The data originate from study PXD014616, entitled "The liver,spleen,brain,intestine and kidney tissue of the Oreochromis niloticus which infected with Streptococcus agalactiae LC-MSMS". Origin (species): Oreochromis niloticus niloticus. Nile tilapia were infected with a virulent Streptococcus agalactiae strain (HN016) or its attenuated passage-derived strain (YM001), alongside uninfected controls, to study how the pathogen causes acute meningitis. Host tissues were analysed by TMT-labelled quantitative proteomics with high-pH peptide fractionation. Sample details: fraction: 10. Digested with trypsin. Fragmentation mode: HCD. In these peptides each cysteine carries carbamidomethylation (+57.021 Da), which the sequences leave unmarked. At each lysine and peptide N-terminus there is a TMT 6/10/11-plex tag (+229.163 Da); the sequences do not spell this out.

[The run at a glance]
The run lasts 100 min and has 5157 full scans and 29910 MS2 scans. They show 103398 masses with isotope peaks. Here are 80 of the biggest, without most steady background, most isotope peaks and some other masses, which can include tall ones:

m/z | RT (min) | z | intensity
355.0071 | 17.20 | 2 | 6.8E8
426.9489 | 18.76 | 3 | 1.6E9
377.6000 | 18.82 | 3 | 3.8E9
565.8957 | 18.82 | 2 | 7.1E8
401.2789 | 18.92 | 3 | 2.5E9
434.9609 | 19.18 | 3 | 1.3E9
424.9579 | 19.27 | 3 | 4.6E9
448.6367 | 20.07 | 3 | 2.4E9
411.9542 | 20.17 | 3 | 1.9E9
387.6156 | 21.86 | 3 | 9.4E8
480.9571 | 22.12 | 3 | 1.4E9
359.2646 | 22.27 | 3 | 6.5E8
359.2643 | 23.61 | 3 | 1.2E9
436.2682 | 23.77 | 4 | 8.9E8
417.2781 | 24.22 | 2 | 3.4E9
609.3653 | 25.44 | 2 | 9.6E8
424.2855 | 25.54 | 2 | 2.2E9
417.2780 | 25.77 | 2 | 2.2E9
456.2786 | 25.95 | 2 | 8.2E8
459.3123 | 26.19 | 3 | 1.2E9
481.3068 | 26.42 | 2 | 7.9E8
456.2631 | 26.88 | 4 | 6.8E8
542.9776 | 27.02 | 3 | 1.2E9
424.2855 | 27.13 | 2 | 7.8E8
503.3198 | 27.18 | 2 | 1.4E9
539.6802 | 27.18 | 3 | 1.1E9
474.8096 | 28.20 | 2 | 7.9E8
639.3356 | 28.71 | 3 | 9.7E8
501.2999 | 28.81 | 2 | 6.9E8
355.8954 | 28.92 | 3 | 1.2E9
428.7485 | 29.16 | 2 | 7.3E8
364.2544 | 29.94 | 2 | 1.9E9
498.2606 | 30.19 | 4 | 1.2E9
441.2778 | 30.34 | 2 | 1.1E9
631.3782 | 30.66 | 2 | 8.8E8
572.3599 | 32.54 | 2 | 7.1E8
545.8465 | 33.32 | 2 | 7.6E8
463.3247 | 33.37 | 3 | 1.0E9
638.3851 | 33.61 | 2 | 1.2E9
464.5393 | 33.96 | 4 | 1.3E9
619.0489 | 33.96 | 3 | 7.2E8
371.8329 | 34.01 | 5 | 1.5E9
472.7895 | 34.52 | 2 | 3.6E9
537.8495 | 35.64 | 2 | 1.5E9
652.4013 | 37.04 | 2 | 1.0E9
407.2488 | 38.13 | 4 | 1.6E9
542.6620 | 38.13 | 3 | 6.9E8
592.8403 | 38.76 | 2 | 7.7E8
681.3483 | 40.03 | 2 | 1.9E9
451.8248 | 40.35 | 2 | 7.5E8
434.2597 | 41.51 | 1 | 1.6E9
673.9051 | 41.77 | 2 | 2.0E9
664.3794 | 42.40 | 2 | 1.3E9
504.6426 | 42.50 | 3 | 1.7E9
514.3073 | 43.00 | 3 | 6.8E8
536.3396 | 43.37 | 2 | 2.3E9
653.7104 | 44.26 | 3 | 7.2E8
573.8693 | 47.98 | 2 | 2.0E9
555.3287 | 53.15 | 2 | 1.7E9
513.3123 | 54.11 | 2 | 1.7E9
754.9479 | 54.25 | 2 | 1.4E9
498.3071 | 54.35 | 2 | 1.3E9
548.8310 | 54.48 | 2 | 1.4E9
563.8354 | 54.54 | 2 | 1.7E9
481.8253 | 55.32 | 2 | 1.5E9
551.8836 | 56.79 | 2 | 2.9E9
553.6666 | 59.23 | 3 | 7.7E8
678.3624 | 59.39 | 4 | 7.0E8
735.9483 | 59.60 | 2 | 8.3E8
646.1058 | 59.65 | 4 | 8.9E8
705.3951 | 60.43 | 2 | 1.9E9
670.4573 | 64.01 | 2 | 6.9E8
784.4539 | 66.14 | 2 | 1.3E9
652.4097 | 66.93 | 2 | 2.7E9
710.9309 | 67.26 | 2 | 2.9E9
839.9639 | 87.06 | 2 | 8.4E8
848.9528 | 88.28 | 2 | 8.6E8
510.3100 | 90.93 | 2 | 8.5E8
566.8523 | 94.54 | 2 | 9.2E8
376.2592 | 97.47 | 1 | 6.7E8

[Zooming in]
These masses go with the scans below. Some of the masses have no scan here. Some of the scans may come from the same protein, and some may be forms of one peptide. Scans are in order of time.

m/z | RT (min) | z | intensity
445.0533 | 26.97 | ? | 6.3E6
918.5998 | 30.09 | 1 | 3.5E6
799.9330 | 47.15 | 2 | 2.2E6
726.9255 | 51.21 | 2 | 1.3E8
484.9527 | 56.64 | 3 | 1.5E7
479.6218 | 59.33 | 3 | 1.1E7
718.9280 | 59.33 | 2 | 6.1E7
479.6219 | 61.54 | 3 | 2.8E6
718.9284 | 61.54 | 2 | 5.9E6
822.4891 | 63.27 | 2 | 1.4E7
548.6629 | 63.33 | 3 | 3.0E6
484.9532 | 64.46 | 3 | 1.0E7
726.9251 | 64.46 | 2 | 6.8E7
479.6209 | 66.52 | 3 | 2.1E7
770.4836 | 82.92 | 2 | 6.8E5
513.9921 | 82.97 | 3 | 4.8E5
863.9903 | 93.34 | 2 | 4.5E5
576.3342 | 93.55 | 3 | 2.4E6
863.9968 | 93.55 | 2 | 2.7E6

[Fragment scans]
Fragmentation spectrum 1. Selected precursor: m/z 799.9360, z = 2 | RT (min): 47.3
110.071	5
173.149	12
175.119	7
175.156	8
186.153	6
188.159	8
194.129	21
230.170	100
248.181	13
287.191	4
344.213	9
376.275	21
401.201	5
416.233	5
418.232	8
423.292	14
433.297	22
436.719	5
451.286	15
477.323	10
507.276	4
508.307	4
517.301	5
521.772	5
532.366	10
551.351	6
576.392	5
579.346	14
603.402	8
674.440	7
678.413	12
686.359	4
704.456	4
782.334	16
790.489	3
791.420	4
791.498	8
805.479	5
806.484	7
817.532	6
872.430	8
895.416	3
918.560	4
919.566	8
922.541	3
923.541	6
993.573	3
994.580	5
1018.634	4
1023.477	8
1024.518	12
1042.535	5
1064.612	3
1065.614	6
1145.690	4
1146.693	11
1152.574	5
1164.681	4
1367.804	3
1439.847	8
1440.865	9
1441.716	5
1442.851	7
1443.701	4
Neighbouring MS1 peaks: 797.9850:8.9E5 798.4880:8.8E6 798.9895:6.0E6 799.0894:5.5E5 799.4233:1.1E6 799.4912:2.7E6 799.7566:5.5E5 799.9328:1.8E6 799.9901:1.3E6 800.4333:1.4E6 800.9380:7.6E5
Fragment assignments: 376.275 (y1), 477.323 (y2), 576.392 (y3), 704.456 (y4), 817.532 (y5), 344.213 (b1), 507.276 (b2), 782.334 (b4), 895.416 (b5), 1023.477 (b6), 791.420 (precursor-NH3^2), 230.170 (intact tag)
Putative peptide: NYCDIQVTK
Probability correct: 99%
Source protein: Coatomer subunit delta (ARCN1, A0A669B6P8)

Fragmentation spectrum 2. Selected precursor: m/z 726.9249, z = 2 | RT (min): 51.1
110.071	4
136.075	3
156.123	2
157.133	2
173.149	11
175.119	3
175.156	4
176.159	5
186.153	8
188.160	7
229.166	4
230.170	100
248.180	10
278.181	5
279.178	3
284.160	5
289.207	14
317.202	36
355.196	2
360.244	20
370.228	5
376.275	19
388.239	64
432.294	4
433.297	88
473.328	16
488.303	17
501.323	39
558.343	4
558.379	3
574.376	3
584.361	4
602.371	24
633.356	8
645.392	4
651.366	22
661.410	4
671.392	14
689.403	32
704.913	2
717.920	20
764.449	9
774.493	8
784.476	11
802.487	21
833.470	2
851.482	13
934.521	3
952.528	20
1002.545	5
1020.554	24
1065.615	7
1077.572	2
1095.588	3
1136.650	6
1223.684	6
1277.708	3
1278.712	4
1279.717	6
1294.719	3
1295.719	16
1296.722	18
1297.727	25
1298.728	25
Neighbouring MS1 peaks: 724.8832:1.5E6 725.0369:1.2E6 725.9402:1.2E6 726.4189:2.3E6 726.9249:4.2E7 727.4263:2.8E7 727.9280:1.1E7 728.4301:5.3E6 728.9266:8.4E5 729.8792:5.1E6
Fragment assignments: 376.275 (y1), 651.366 (y3), 764.449 (y4), 851.482 (y5), 952.528 (y6), 1065.615 (y7), 388.239 (b2), 501.323 (b3), 602.371 (b4), 689.403 (b5), 802.487 (b6), 1077.572 (b8), 633.356 (y3-H2O), 833.470 (y5-H2O), 934.521 (y6-H2O), 370.228 (b2-H2O), 584.361 (b4-H2O), 671.392 (b5-H2O), 784.476 (b6-H2O), 360.244 (a2), 473.328 (a3), 574.376 (a4), 661.410 (a5), 774.493 (a6), 717.920 (precursor-H2O^2), 230.170 (intact tag)
Putative peptide: TGITSIM(ox)QK
Probability correct: 99%
Source protein: Toll-like receptor 1 (LOC102076024, I3K9J3)

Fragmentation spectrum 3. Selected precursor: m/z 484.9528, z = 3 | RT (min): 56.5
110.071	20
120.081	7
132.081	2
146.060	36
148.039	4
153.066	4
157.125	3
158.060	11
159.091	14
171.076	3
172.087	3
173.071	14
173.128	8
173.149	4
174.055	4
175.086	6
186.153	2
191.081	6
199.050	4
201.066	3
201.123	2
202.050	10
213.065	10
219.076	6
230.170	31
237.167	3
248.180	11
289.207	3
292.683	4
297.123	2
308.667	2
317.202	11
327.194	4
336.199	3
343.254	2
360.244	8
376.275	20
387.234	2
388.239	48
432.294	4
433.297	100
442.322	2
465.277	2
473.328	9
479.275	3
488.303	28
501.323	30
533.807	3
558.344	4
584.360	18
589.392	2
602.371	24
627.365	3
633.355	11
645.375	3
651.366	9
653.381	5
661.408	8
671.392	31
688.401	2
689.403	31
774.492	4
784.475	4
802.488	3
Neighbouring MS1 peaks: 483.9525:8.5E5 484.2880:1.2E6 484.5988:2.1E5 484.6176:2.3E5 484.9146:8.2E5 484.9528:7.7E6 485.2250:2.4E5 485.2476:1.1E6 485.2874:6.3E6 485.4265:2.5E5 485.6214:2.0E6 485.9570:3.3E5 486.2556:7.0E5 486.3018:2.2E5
Same neutral mass as scan 2, in a different charge state, but 5 min later. The peaks in common include scan 2's b2, b3, b4, b5, b6, y1 and y3.
Fragment assignments: 376.275 (y1), 651.366 (y3), 388.239 (b2), 501.323 (b3), 602.371 (b4), 689.403 (b5), 802.488 (b6), 633.355 (y3-H2O), 584.360 (b4-H2O), 671.392 (b5-H2O), 784.475 (b6-H2O), 360.244 (a2), 473.328 (a3), 661.408 (a5), 774.492 (a6), 479.275 (precursor-NH3^3), 230.170 (intact tag)
Putative peptide: TGITSIM(ox)QK
Probability correct: 95%
Source protein: Toll-like receptor 1 (LOC102076024, I3K9J3)

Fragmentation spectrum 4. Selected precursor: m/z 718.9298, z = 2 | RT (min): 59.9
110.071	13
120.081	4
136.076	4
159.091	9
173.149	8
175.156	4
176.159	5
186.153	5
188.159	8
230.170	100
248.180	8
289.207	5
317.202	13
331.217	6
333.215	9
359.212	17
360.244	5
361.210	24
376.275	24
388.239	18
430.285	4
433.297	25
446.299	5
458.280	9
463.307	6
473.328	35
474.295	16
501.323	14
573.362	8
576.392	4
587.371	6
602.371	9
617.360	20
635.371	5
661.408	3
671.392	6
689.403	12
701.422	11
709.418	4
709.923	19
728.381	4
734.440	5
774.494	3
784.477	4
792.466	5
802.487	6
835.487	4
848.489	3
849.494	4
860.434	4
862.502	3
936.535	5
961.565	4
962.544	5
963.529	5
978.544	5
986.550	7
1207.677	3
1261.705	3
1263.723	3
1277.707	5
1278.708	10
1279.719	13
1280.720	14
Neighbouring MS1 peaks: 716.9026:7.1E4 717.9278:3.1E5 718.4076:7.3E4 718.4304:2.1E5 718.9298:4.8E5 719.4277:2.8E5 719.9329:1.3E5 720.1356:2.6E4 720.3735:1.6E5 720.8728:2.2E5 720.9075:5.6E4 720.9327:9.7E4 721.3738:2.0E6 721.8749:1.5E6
Against scan 2, the neutral mass is about 15.99 Da lighter. Shared peaks include scan 2's b2, b3, b4, b5, b6 and y1. Shifted by that mass: scan 2's y3 to 635.371, y5 to 835.487, y6 to 936.535.
Fragment assignments: 376.275 (y1), 635.371 (y3), 835.487 (y5), 936.535 (y6), 331.217 (b1), 388.239 (b2), 501.323 (b3), 602.371 (b4), 689.403 (b5), 802.487 (b6), 617.360 (y3-H2O), 671.392 (b5-H2O), 784.477 (b6-H2O), 360.244 (a2), 473.328 (a3), 661.408 (a5), 774.494 (a6), 709.923 (precursor-H2O^2), 230.170 (intact tag)
Putative peptide: TGITSIMQK
Probability correct: 99%
Source protein: Toll-like receptor 1 (LOC102076024, I3K9J3)

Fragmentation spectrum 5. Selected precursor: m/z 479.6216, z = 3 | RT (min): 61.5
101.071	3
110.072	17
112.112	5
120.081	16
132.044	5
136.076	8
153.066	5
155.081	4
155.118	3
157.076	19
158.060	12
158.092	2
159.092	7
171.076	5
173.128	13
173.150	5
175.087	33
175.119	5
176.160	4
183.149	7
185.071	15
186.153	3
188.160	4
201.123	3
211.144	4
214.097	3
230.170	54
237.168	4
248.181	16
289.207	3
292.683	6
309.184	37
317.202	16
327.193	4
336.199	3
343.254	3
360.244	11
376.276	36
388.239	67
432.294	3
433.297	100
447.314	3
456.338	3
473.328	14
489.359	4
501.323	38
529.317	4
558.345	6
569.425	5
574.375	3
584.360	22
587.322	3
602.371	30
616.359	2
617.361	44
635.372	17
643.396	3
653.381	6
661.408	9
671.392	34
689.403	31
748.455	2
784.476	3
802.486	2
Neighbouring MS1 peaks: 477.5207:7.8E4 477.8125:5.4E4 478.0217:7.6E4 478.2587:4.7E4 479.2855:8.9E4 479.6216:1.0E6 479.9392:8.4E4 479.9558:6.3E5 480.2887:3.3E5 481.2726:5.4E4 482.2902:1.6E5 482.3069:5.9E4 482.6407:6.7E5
The same neutral mass as scan 4, in a different charge state, but 2 min later. Shared peaks include that scan's b2, b3, b4, b5, b6, y1 and y3.
Fragment assignments: 376.276 (y1), 635.372 (y3), 748.455 (y4), 388.239 (b2), 501.323 (b3), 602.371 (b4), 689.403 (b5), 802.486 (b6), 617.361 (y3-H2O), 584.360 (b4-H2O), 671.392 (b5-H2O), 784.476 (b6-H2O), 360.244 (a2), 473.328 (a3), 574.375 (a4), 661.408 (a5), 101.071 (imm(Q)), 230.170 (intact tag)
Putative peptide: TGITSIMQK
Probability correct: 99%
Source protein: Toll-like receptor 1 (LOC102076024, I3K9J3)

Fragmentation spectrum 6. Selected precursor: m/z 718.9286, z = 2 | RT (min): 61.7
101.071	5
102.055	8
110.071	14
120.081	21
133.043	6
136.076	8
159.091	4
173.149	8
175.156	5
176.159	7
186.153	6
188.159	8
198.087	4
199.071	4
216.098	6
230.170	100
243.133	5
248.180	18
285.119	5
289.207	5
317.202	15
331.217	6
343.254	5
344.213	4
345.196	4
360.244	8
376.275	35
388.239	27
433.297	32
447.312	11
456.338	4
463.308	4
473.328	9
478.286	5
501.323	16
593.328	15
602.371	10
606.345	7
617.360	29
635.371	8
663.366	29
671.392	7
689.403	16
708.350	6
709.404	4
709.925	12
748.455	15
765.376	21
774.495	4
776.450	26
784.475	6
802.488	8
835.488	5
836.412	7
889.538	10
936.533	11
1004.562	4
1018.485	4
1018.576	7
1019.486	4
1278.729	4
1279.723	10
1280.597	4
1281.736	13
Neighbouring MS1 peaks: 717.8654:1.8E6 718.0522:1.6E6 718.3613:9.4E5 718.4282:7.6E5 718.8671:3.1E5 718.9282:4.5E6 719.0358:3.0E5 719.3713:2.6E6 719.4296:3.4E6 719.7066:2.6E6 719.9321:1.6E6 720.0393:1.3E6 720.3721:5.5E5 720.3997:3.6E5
The same neutral mass as scan 5, at another charge and at about the same time. Recurring here: scan 5's b2, b3, b4, b5, b6, y1, y3 and y4.
Fragment assignments: 376.275 (y1), 635.371 (y3), 748.455 (y4), 835.488 (y5), 936.533 (y6), 331.217 (b1), 388.239 (b2), 501.323 (b3), 602.371 (b4), 689.403 (b5), 802.488 (b6), 617.360 (y3-H2O), 671.392 (b5-H2O), 784.475 (b6-H2O), 360.244 (a2), 473.328 (a3), 774.495 (a6), 709.925 (precursor-H2O^2), 101.071 (imm(Q)), 230.170 (intact tag)
Putative peptide: TGITSIMQK
Probability correct: 99%
Source protein: Toll-like receptor 1 (LOC102076024, I3K9J3)

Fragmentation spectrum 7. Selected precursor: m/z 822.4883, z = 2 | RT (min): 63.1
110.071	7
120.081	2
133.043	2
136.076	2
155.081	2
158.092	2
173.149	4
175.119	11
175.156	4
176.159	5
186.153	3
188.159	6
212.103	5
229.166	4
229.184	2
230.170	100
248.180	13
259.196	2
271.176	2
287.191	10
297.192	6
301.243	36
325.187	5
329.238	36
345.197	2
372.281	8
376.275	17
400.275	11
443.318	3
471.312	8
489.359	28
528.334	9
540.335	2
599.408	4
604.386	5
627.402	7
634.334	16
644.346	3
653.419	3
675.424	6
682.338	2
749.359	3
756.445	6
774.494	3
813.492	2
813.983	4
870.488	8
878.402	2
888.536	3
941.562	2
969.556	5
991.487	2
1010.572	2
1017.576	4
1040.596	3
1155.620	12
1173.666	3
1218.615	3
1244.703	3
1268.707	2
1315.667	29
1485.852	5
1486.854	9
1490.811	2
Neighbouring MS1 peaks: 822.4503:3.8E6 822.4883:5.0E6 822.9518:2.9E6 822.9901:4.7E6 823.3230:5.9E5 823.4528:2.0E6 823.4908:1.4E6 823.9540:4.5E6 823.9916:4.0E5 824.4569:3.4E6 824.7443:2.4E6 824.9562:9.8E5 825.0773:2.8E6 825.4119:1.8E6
Fragment assignments: 376.275 (y1), 489.359 (y2), 604.386 (y3), 675.424 (y4), 774.494 (y5), 888.536 (y6), 1017.576 (y7), 1173.666 (y9), 1244.703 (y10), 287.191 (b1), 400.275 (b2), 471.312 (b3), 528.334 (b4), 627.402 (b5), 756.445 (b6), 870.488 (b7), 969.556 (b8), 1040.596 (b9), 1155.620 (b10), 1268.707 (b11), 259.196 (a1), 372.281 (a2), 443.318 (a3), 599.408 (a5), 941.562 (a8), 813.492 (precursor-H2O^2), 813.983 (precursor-NH3^2), 230.170 (intact tag)
Putative peptide: GLAGVENVADLK
Probability correct: 99%
Source protein: Alpha-1,4 glucan phosphorylase (PYGM, A0A669BBY4)
Likely co-fragmented peptide: VPGGIIEDSCVLR (2+), giving 175.119 (y1), 540.335 (b4), 634.334 (y5), 653.419 (b5), 749.359 (y6), 878.402 (y7), 991.487 (y8), 1010.572 (b8), 1218.615 (y11), 1315.667 (y12)

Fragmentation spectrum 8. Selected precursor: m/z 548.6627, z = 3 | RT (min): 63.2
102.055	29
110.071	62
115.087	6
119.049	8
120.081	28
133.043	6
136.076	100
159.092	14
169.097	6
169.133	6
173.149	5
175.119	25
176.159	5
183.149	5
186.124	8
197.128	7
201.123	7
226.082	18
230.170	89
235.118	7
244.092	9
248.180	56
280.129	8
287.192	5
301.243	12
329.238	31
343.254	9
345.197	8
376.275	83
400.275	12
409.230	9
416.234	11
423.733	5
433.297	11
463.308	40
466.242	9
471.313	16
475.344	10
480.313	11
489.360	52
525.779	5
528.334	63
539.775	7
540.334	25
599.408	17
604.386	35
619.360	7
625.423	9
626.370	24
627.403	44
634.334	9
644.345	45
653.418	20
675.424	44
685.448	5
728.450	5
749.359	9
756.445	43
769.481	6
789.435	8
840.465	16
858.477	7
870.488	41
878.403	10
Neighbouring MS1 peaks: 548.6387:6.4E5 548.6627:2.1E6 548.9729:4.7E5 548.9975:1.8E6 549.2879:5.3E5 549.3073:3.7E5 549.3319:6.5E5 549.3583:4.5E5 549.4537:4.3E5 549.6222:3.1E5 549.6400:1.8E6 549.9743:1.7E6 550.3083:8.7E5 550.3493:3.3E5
Same neutral mass as scan 7, at another charge and at about the same time. Shared peaks include that scan's b4, b5, b6, b7, y1, y2, y3 and y4.
Fragment assignments: 376.275 (y1), 489.360 (y2), 604.386 (y3), 675.424 (y4), 287.192 (b1), 400.275 (b2), 471.313 (b3), 528.334 (b4), 627.403 (b5), 756.445 (b6), 870.488 (b7), 599.408 (a5), 728.450 (a6), 102.055 (imm(E)), 230.170 (intact tag)
Putative peptide: GLAGVENVADLK
Probability correct: 99%
Source protein: Alpha-1,4 glucan phosphorylase (PYGM, A0A669BBY4)

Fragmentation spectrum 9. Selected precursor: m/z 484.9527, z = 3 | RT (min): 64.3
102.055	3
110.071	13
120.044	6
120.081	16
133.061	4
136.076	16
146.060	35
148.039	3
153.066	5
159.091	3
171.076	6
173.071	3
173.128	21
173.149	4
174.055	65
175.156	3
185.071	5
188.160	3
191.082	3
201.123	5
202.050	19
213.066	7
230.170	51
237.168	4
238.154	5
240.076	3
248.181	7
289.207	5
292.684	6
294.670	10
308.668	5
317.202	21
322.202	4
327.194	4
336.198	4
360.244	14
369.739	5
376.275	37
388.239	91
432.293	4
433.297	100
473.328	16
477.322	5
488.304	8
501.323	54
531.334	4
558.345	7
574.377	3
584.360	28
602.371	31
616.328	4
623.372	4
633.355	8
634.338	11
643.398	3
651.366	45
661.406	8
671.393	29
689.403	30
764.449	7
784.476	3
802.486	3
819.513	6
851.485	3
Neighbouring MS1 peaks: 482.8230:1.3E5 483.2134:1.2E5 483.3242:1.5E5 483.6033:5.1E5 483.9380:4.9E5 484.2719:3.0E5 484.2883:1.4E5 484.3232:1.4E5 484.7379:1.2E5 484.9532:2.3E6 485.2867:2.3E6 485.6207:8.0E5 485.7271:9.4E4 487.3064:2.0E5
Same precursor as scan 3, but 8 min later. Recurring here: scan 3's b2, b3, b4, b5, b6, y1 and y3.
Fragment assignments: 376.275 (y1), 651.366 (y3), 764.449 (y4), 851.485 (y5), 388.239 (b2), 501.323 (b3), 602.371 (b4), 689.403 (b5), 802.486 (b6), 633.355 (y3-H2O), 634.338 (y3-NH3), 584.360 (b4-H2O), 671.393 (b5-H2O), 784.476 (b6-H2O), 360.244 (a2), 473.328 (a3), 574.377 (a4), 661.406 (a5), 173.128 (internal SI-CO), 201.123 (internal SI), 230.170 (intact tag)
Putative peptide: TGITSIM(ox)QK
Probability correct: 99%
Source protein: Toll-like receptor 1 (LOC102076024, I3K9J3)

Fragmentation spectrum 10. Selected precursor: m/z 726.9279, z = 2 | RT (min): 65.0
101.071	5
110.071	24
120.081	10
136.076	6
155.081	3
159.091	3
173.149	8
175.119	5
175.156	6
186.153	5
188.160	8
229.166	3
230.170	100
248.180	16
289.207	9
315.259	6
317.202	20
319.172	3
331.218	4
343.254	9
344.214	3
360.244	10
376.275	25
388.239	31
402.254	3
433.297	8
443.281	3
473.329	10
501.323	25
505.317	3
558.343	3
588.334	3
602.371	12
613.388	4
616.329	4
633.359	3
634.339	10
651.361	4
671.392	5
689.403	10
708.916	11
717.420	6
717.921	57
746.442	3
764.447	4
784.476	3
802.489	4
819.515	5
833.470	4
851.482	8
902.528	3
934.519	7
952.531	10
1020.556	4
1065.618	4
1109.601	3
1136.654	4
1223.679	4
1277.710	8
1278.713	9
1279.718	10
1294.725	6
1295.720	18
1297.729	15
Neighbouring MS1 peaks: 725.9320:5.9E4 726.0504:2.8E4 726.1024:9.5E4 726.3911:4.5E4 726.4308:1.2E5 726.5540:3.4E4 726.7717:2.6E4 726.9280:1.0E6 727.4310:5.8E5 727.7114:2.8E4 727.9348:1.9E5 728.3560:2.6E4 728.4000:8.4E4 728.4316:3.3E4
The same neutral mass as scan 3, at another charge, but 8 min later. Shared peaks include scan 3's b2, b3, b4, b5, b6 and y1.
Fragment assignments: 376.275 (y1), 764.447 (y4), 851.482 (y5), 952.531 (y6), 1065.618 (y7), 331.218 (b1), 388.239 (b2), 501.323 (b3), 602.371 (b4), 689.403 (b5), 802.489 (b6), 633.359 (y3-H2O), 634.339 (y3-NH3), 746.442 (y4-H2O), 833.470 (y5-H2O), 934.519 (y6-H2O), 671.392 (b5-H2O), 784.476 (b6-H2O), 360.244 (a2), 473.329 (a3), 717.921 (precursor-H2O^2), 101.071 (imm(Q)), 230.170 (intact tag)
Putative peptide: TGITSIM(ox)QK
Probability correct: 99%
Source protein: Toll-like receptor 1 (LOC102076024, I3K9J3)

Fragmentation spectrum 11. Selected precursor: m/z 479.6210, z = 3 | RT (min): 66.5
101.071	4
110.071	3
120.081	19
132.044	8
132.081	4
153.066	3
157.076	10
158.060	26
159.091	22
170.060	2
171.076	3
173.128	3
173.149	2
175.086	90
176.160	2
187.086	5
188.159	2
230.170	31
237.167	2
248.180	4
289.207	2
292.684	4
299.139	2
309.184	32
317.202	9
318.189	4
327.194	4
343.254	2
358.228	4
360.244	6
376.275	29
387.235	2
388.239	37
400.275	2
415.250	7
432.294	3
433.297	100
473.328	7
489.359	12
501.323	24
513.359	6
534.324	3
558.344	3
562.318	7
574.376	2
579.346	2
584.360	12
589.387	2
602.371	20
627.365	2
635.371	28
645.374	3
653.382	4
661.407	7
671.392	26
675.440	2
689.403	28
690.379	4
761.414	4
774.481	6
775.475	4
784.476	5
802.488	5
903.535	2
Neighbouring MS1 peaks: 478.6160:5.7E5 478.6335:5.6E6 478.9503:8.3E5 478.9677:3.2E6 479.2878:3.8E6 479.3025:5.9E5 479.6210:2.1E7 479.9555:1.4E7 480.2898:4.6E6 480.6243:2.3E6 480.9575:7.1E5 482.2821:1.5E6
Same neutral mass as scan 6, at another charge, but 5 min later. Shared peaks include scan 6's b2, b3, b4, b5, b6, y1 and y3.
Fragment assignments: 376.275 (y1), 635.371 (y3), 318.189 (y3^2), 388.239 (b2), 501.323 (b3), 602.371 (b4), 689.403 (b5), 802.488 (b6), 584.360 (b4-H2O), 671.392 (b5-H2O), 784.476 (b6-H2O), 360.244 (a2), 473.328 (a3), 574.376 (a4), 661.407 (a5), 101.071 (imm(Q)), 230.170 (intact tag)
Putative peptide: TGITSIMQK
Probability correct: 98%
Source protein: Toll-like receptor 1 (LOC102076024, I3K9J3)

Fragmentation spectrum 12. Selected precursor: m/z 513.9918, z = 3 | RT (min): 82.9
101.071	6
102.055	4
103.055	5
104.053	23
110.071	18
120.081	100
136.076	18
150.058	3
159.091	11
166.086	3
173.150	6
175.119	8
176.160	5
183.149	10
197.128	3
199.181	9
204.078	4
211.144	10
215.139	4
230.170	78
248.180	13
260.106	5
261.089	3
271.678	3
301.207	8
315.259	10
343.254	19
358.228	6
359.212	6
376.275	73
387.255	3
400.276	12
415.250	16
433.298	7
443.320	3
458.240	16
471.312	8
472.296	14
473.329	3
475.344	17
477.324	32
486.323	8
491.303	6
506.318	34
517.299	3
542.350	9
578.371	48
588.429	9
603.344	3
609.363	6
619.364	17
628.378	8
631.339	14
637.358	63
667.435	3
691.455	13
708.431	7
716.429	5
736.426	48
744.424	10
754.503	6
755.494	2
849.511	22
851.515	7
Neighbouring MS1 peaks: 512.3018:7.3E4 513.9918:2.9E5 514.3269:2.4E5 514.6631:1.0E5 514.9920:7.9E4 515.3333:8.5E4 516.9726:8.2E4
Fragment assignments: 376.275 (y1), 477.324 (y2), 578.371 (y3), 691.455 (y4), 343.254 (b1), 506.318 (b2), 637.358 (b3), 736.426 (b4), 849.511 (b5), 315.259 (a1), 609.363 (a3), 708.431 (a4), 197.128 (internal IT-H2O), 215.139 (internal IT), 104.053 (imm(M)), 136.076 (imm(Y)), 230.170 (intact tag)
Putative peptide: LYMVLITTK
Probability correct: 98%
Source protein: Coatomer subunit delta (ARCN1, A0A669B6P8)

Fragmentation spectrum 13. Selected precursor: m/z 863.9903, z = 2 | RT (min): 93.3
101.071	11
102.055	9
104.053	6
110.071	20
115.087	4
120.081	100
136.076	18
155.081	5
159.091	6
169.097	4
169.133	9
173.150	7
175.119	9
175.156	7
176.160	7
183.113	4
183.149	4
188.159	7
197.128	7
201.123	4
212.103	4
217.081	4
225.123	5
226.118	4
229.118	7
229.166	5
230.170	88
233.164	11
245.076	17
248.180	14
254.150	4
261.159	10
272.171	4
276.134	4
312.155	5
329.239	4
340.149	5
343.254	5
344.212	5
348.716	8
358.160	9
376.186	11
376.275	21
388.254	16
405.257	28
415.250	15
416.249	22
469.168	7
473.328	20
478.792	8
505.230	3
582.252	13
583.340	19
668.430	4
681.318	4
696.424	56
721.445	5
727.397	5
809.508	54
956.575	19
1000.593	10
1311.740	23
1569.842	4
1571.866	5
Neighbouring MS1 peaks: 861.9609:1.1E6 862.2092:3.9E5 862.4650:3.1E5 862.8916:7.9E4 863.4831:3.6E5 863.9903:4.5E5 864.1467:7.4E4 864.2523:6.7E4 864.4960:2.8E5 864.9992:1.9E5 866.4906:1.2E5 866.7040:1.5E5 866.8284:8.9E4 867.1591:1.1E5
Fragment assignments: 175.119 (y1), 272.171 (y2), 1000.593 (y8), 1311.740 (y11), 416.249 (b1), 727.397 (b4), 388.254 (a1), 312.155 (internal PVD), 376.186 (internal DLF), 101.071 (imm(Q)), 120.081 (imm(F)), 159.091 (imm(W)), 230.170 (intact tag)
Putative peptide: WPVDLFQNLLPR
Probability correct: 90%
Source protein: Alpha-1,4 glucan phosphorylase (PYGM, A0A669BBY4)

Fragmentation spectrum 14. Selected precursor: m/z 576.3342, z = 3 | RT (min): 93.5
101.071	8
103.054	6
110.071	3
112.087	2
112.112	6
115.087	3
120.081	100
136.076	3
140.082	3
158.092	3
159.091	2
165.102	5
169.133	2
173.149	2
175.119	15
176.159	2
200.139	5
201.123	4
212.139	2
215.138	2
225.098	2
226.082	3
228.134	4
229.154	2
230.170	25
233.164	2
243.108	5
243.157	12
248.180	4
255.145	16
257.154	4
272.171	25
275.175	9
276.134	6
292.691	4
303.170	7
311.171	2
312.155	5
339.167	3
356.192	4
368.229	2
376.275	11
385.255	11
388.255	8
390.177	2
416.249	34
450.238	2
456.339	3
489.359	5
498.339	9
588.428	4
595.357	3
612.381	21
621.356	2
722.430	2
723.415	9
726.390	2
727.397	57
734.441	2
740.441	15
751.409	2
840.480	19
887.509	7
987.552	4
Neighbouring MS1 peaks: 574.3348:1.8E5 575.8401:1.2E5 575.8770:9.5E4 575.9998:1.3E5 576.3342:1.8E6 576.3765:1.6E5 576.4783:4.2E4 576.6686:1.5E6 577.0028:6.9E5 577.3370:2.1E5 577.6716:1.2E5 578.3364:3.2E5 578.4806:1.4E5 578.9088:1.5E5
The same neutral mass as scan 13, at another charge and at about the same time. Shared peaks include scan 13's b1, b4, y1 and y2.
Fragment assignments: 175.119 (y1), 272.171 (y2), 385.255 (y3), 498.339 (y4), 740.441 (y6), 887.509 (y7), 416.249 (b1), 727.397 (b4), 840.480 (b5), 987.552 (b6), 158.092 (y1-NH3), 255.145 (y2-NH3), 368.229 (y3-NH3), 595.357 (y5-NH3), 723.415 (y6-NH3), 388.255 (a1), 200.139 (internal NL-CO), 228.134 (internal NL), 243.108 (internal QN), 276.134 (internal FQ), 312.155 (internal PVD), 356.192 (internal QNL), 390.177 (internal FQN), 101.071 (imm(Q)), 112.087 (imm(R-NH3)), 120.081 (imm(F)), 159.091 (imm(W)), 230.170 (intact tag)
Putative peptide: WPVDLFQNLLPR
Probability correct: 99%
Source protein: Alpha-1,4 glucan phosphorylase (PYGM, A0A669BBY4)

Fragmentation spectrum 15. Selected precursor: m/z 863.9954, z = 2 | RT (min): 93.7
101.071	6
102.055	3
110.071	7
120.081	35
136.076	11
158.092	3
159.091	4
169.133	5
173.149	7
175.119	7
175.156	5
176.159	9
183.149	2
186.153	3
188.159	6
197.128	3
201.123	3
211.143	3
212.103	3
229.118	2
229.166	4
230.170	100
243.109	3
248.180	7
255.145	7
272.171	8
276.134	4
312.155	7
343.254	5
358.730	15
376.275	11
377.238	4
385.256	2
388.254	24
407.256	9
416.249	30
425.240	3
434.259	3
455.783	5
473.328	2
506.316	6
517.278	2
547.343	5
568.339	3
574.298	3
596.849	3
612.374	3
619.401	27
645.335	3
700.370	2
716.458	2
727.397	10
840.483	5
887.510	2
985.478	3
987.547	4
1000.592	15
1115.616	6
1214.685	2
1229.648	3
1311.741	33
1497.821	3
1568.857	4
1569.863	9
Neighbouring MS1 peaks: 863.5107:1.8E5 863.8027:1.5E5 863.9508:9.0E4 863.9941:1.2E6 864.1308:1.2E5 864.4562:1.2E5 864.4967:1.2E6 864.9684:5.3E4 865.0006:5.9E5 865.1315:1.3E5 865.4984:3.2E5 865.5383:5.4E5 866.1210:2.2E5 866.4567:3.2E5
Same neutral mass as scan 14, in a different charge state and at about the same time. Recurring here: that scan's b1, b4, b5, b6, y1, y2, y3 and y7.
Fragment assignments: 175.119 (y1), 272.171 (y2), 385.256 (y3), 887.510 (y7), 1000.592 (y8), 1214.685 (y10), 1311.741 (y11), 416.249 (b1), 612.374 (b3), 727.397 (b4), 840.483 (b5), 987.547 (b6), 1115.616 (b7), 1229.648 (b8), 158.092 (y1-NH3), 255.145 (y2-NH3), 388.254 (a1), 312.155 (internal PVD), 425.240 (internal PVDL), 700.370 (internal PVDLFQ), 101.071 (imm(Q)), 120.081 (imm(F)), 159.091 (imm(W)), 230.170 (intact tag)
Putative peptide: WPVDLFQNLLPR
Probability correct: 99%
Source protein: Alpha-1,4 glucan phosphorylase (PYGM, A0A669BBY4)

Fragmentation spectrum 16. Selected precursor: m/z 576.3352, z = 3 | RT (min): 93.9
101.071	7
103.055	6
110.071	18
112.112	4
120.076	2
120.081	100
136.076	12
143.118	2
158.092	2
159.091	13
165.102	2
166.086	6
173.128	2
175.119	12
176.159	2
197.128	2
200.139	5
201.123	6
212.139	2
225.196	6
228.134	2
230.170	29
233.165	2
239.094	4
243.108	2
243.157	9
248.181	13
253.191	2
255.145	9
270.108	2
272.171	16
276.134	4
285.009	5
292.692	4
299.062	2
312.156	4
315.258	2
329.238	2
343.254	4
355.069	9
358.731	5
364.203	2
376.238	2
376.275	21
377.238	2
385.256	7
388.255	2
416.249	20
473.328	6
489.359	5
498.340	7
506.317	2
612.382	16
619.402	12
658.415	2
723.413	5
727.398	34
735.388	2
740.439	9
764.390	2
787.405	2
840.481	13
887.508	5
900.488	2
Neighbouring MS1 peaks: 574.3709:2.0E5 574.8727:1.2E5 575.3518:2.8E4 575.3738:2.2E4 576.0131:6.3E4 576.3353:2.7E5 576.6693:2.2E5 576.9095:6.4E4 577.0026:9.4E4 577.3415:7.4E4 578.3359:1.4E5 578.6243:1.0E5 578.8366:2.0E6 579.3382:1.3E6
Same precursor as scan 14 and at about the same time. The peaks in common include that scan's b4, b5, y1, y2, y3, y4, y6 and y7.
Fragment assignments: 175.119 (y1), 272.171 (y2), 385.256 (y3), 498.340 (y4), 740.439 (y6), 887.508 (y7), 416.249 (b1), 727.398 (b4), 840.481 (b5), 158.092 (y1-NH3), 255.145 (y2-NH3), 723.413 (y6-NH3), 388.255 (a1), 197.128 (internal PV), 200.139 (internal NL-CO), 228.134 (internal NL), 243.108 (internal QN), 276.134 (internal FQ), 312.156 (internal PVD), 101.071 (imm(Q)), 120.081 (imm(F)), 159.091 (imm(W)), 230.170 (intact tag)
Putative peptide: WPVDLFQNLLPR
Probability correct: 99%
Source protein: Alpha-1,4 glucan phosphorylase (PYGM, A0A669BBY4)

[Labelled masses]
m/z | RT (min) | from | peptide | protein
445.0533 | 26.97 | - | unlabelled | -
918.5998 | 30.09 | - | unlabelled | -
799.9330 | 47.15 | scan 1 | NYCDIQVTK | ARCN1
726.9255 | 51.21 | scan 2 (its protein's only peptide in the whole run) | TGITSIM(ox)QK | Toll-like receptor 1 (I3K9J3) (rests on one peptide)
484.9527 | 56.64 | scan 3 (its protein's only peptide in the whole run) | TGITSIM(ox)QK | Toll-like receptor 1 (I3K9J3) (rests on one peptide)
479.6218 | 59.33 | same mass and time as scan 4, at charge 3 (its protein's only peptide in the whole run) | TGITSIMQK | Toll-like receptor 1 (I3K9J3) (rests on one peptide)
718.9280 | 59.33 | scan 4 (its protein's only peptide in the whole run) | TGITSIMQK | Toll-like receptor 1 (I3K9J3) (rests on one peptide)
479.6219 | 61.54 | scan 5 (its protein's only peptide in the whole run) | TGITSIMQK | Toll-like receptor 1 (I3K9J3) (rests on one peptide)
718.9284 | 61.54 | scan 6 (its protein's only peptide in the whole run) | TGITSIMQK | Toll-like receptor 1 (I3K9J3) (rests on one peptide)
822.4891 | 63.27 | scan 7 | GLAGVENVADLK | PYGM
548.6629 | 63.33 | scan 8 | GLAGVENVADLK | PYGM
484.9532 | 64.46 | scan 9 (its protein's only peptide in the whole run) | TGITSIM(ox)QK | Toll-like receptor 1 (I3K9J3) (rests on one peptide)
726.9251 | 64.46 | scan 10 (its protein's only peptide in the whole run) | TGITSIM(ox)QK | Toll-like receptor 1 (I3K9J3) (rests on one peptide)
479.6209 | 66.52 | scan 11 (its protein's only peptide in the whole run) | TGITSIMQK | Toll-like receptor 1 (I3K9J3) (rests on one peptide)
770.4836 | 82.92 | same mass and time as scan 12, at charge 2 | LYMVLITTK | ARCN1
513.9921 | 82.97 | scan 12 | LYMVLITTK | ARCN1
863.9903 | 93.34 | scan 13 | WPVDLFQNLLPR | PYGM
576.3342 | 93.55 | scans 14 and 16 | WPVDLFQNLLPR | PYGM
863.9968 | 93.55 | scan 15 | WPVDLFQNLLPR | PYGM

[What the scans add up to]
- Scans 1 and 12: 2 peptides of Coatomer subunit delta (ARCN1, A0A669B6P8). These scans cover residues 78-86 and 490-498 of its 524 residues.
- Scans 7, 8, 13, 14, 15 and 16: 2 peptides of Alpha-1,4 glucan phosphorylase (PYGM, A0A669BBY4). These scans cover residues 18-29 and 375-386 of its 852 residues.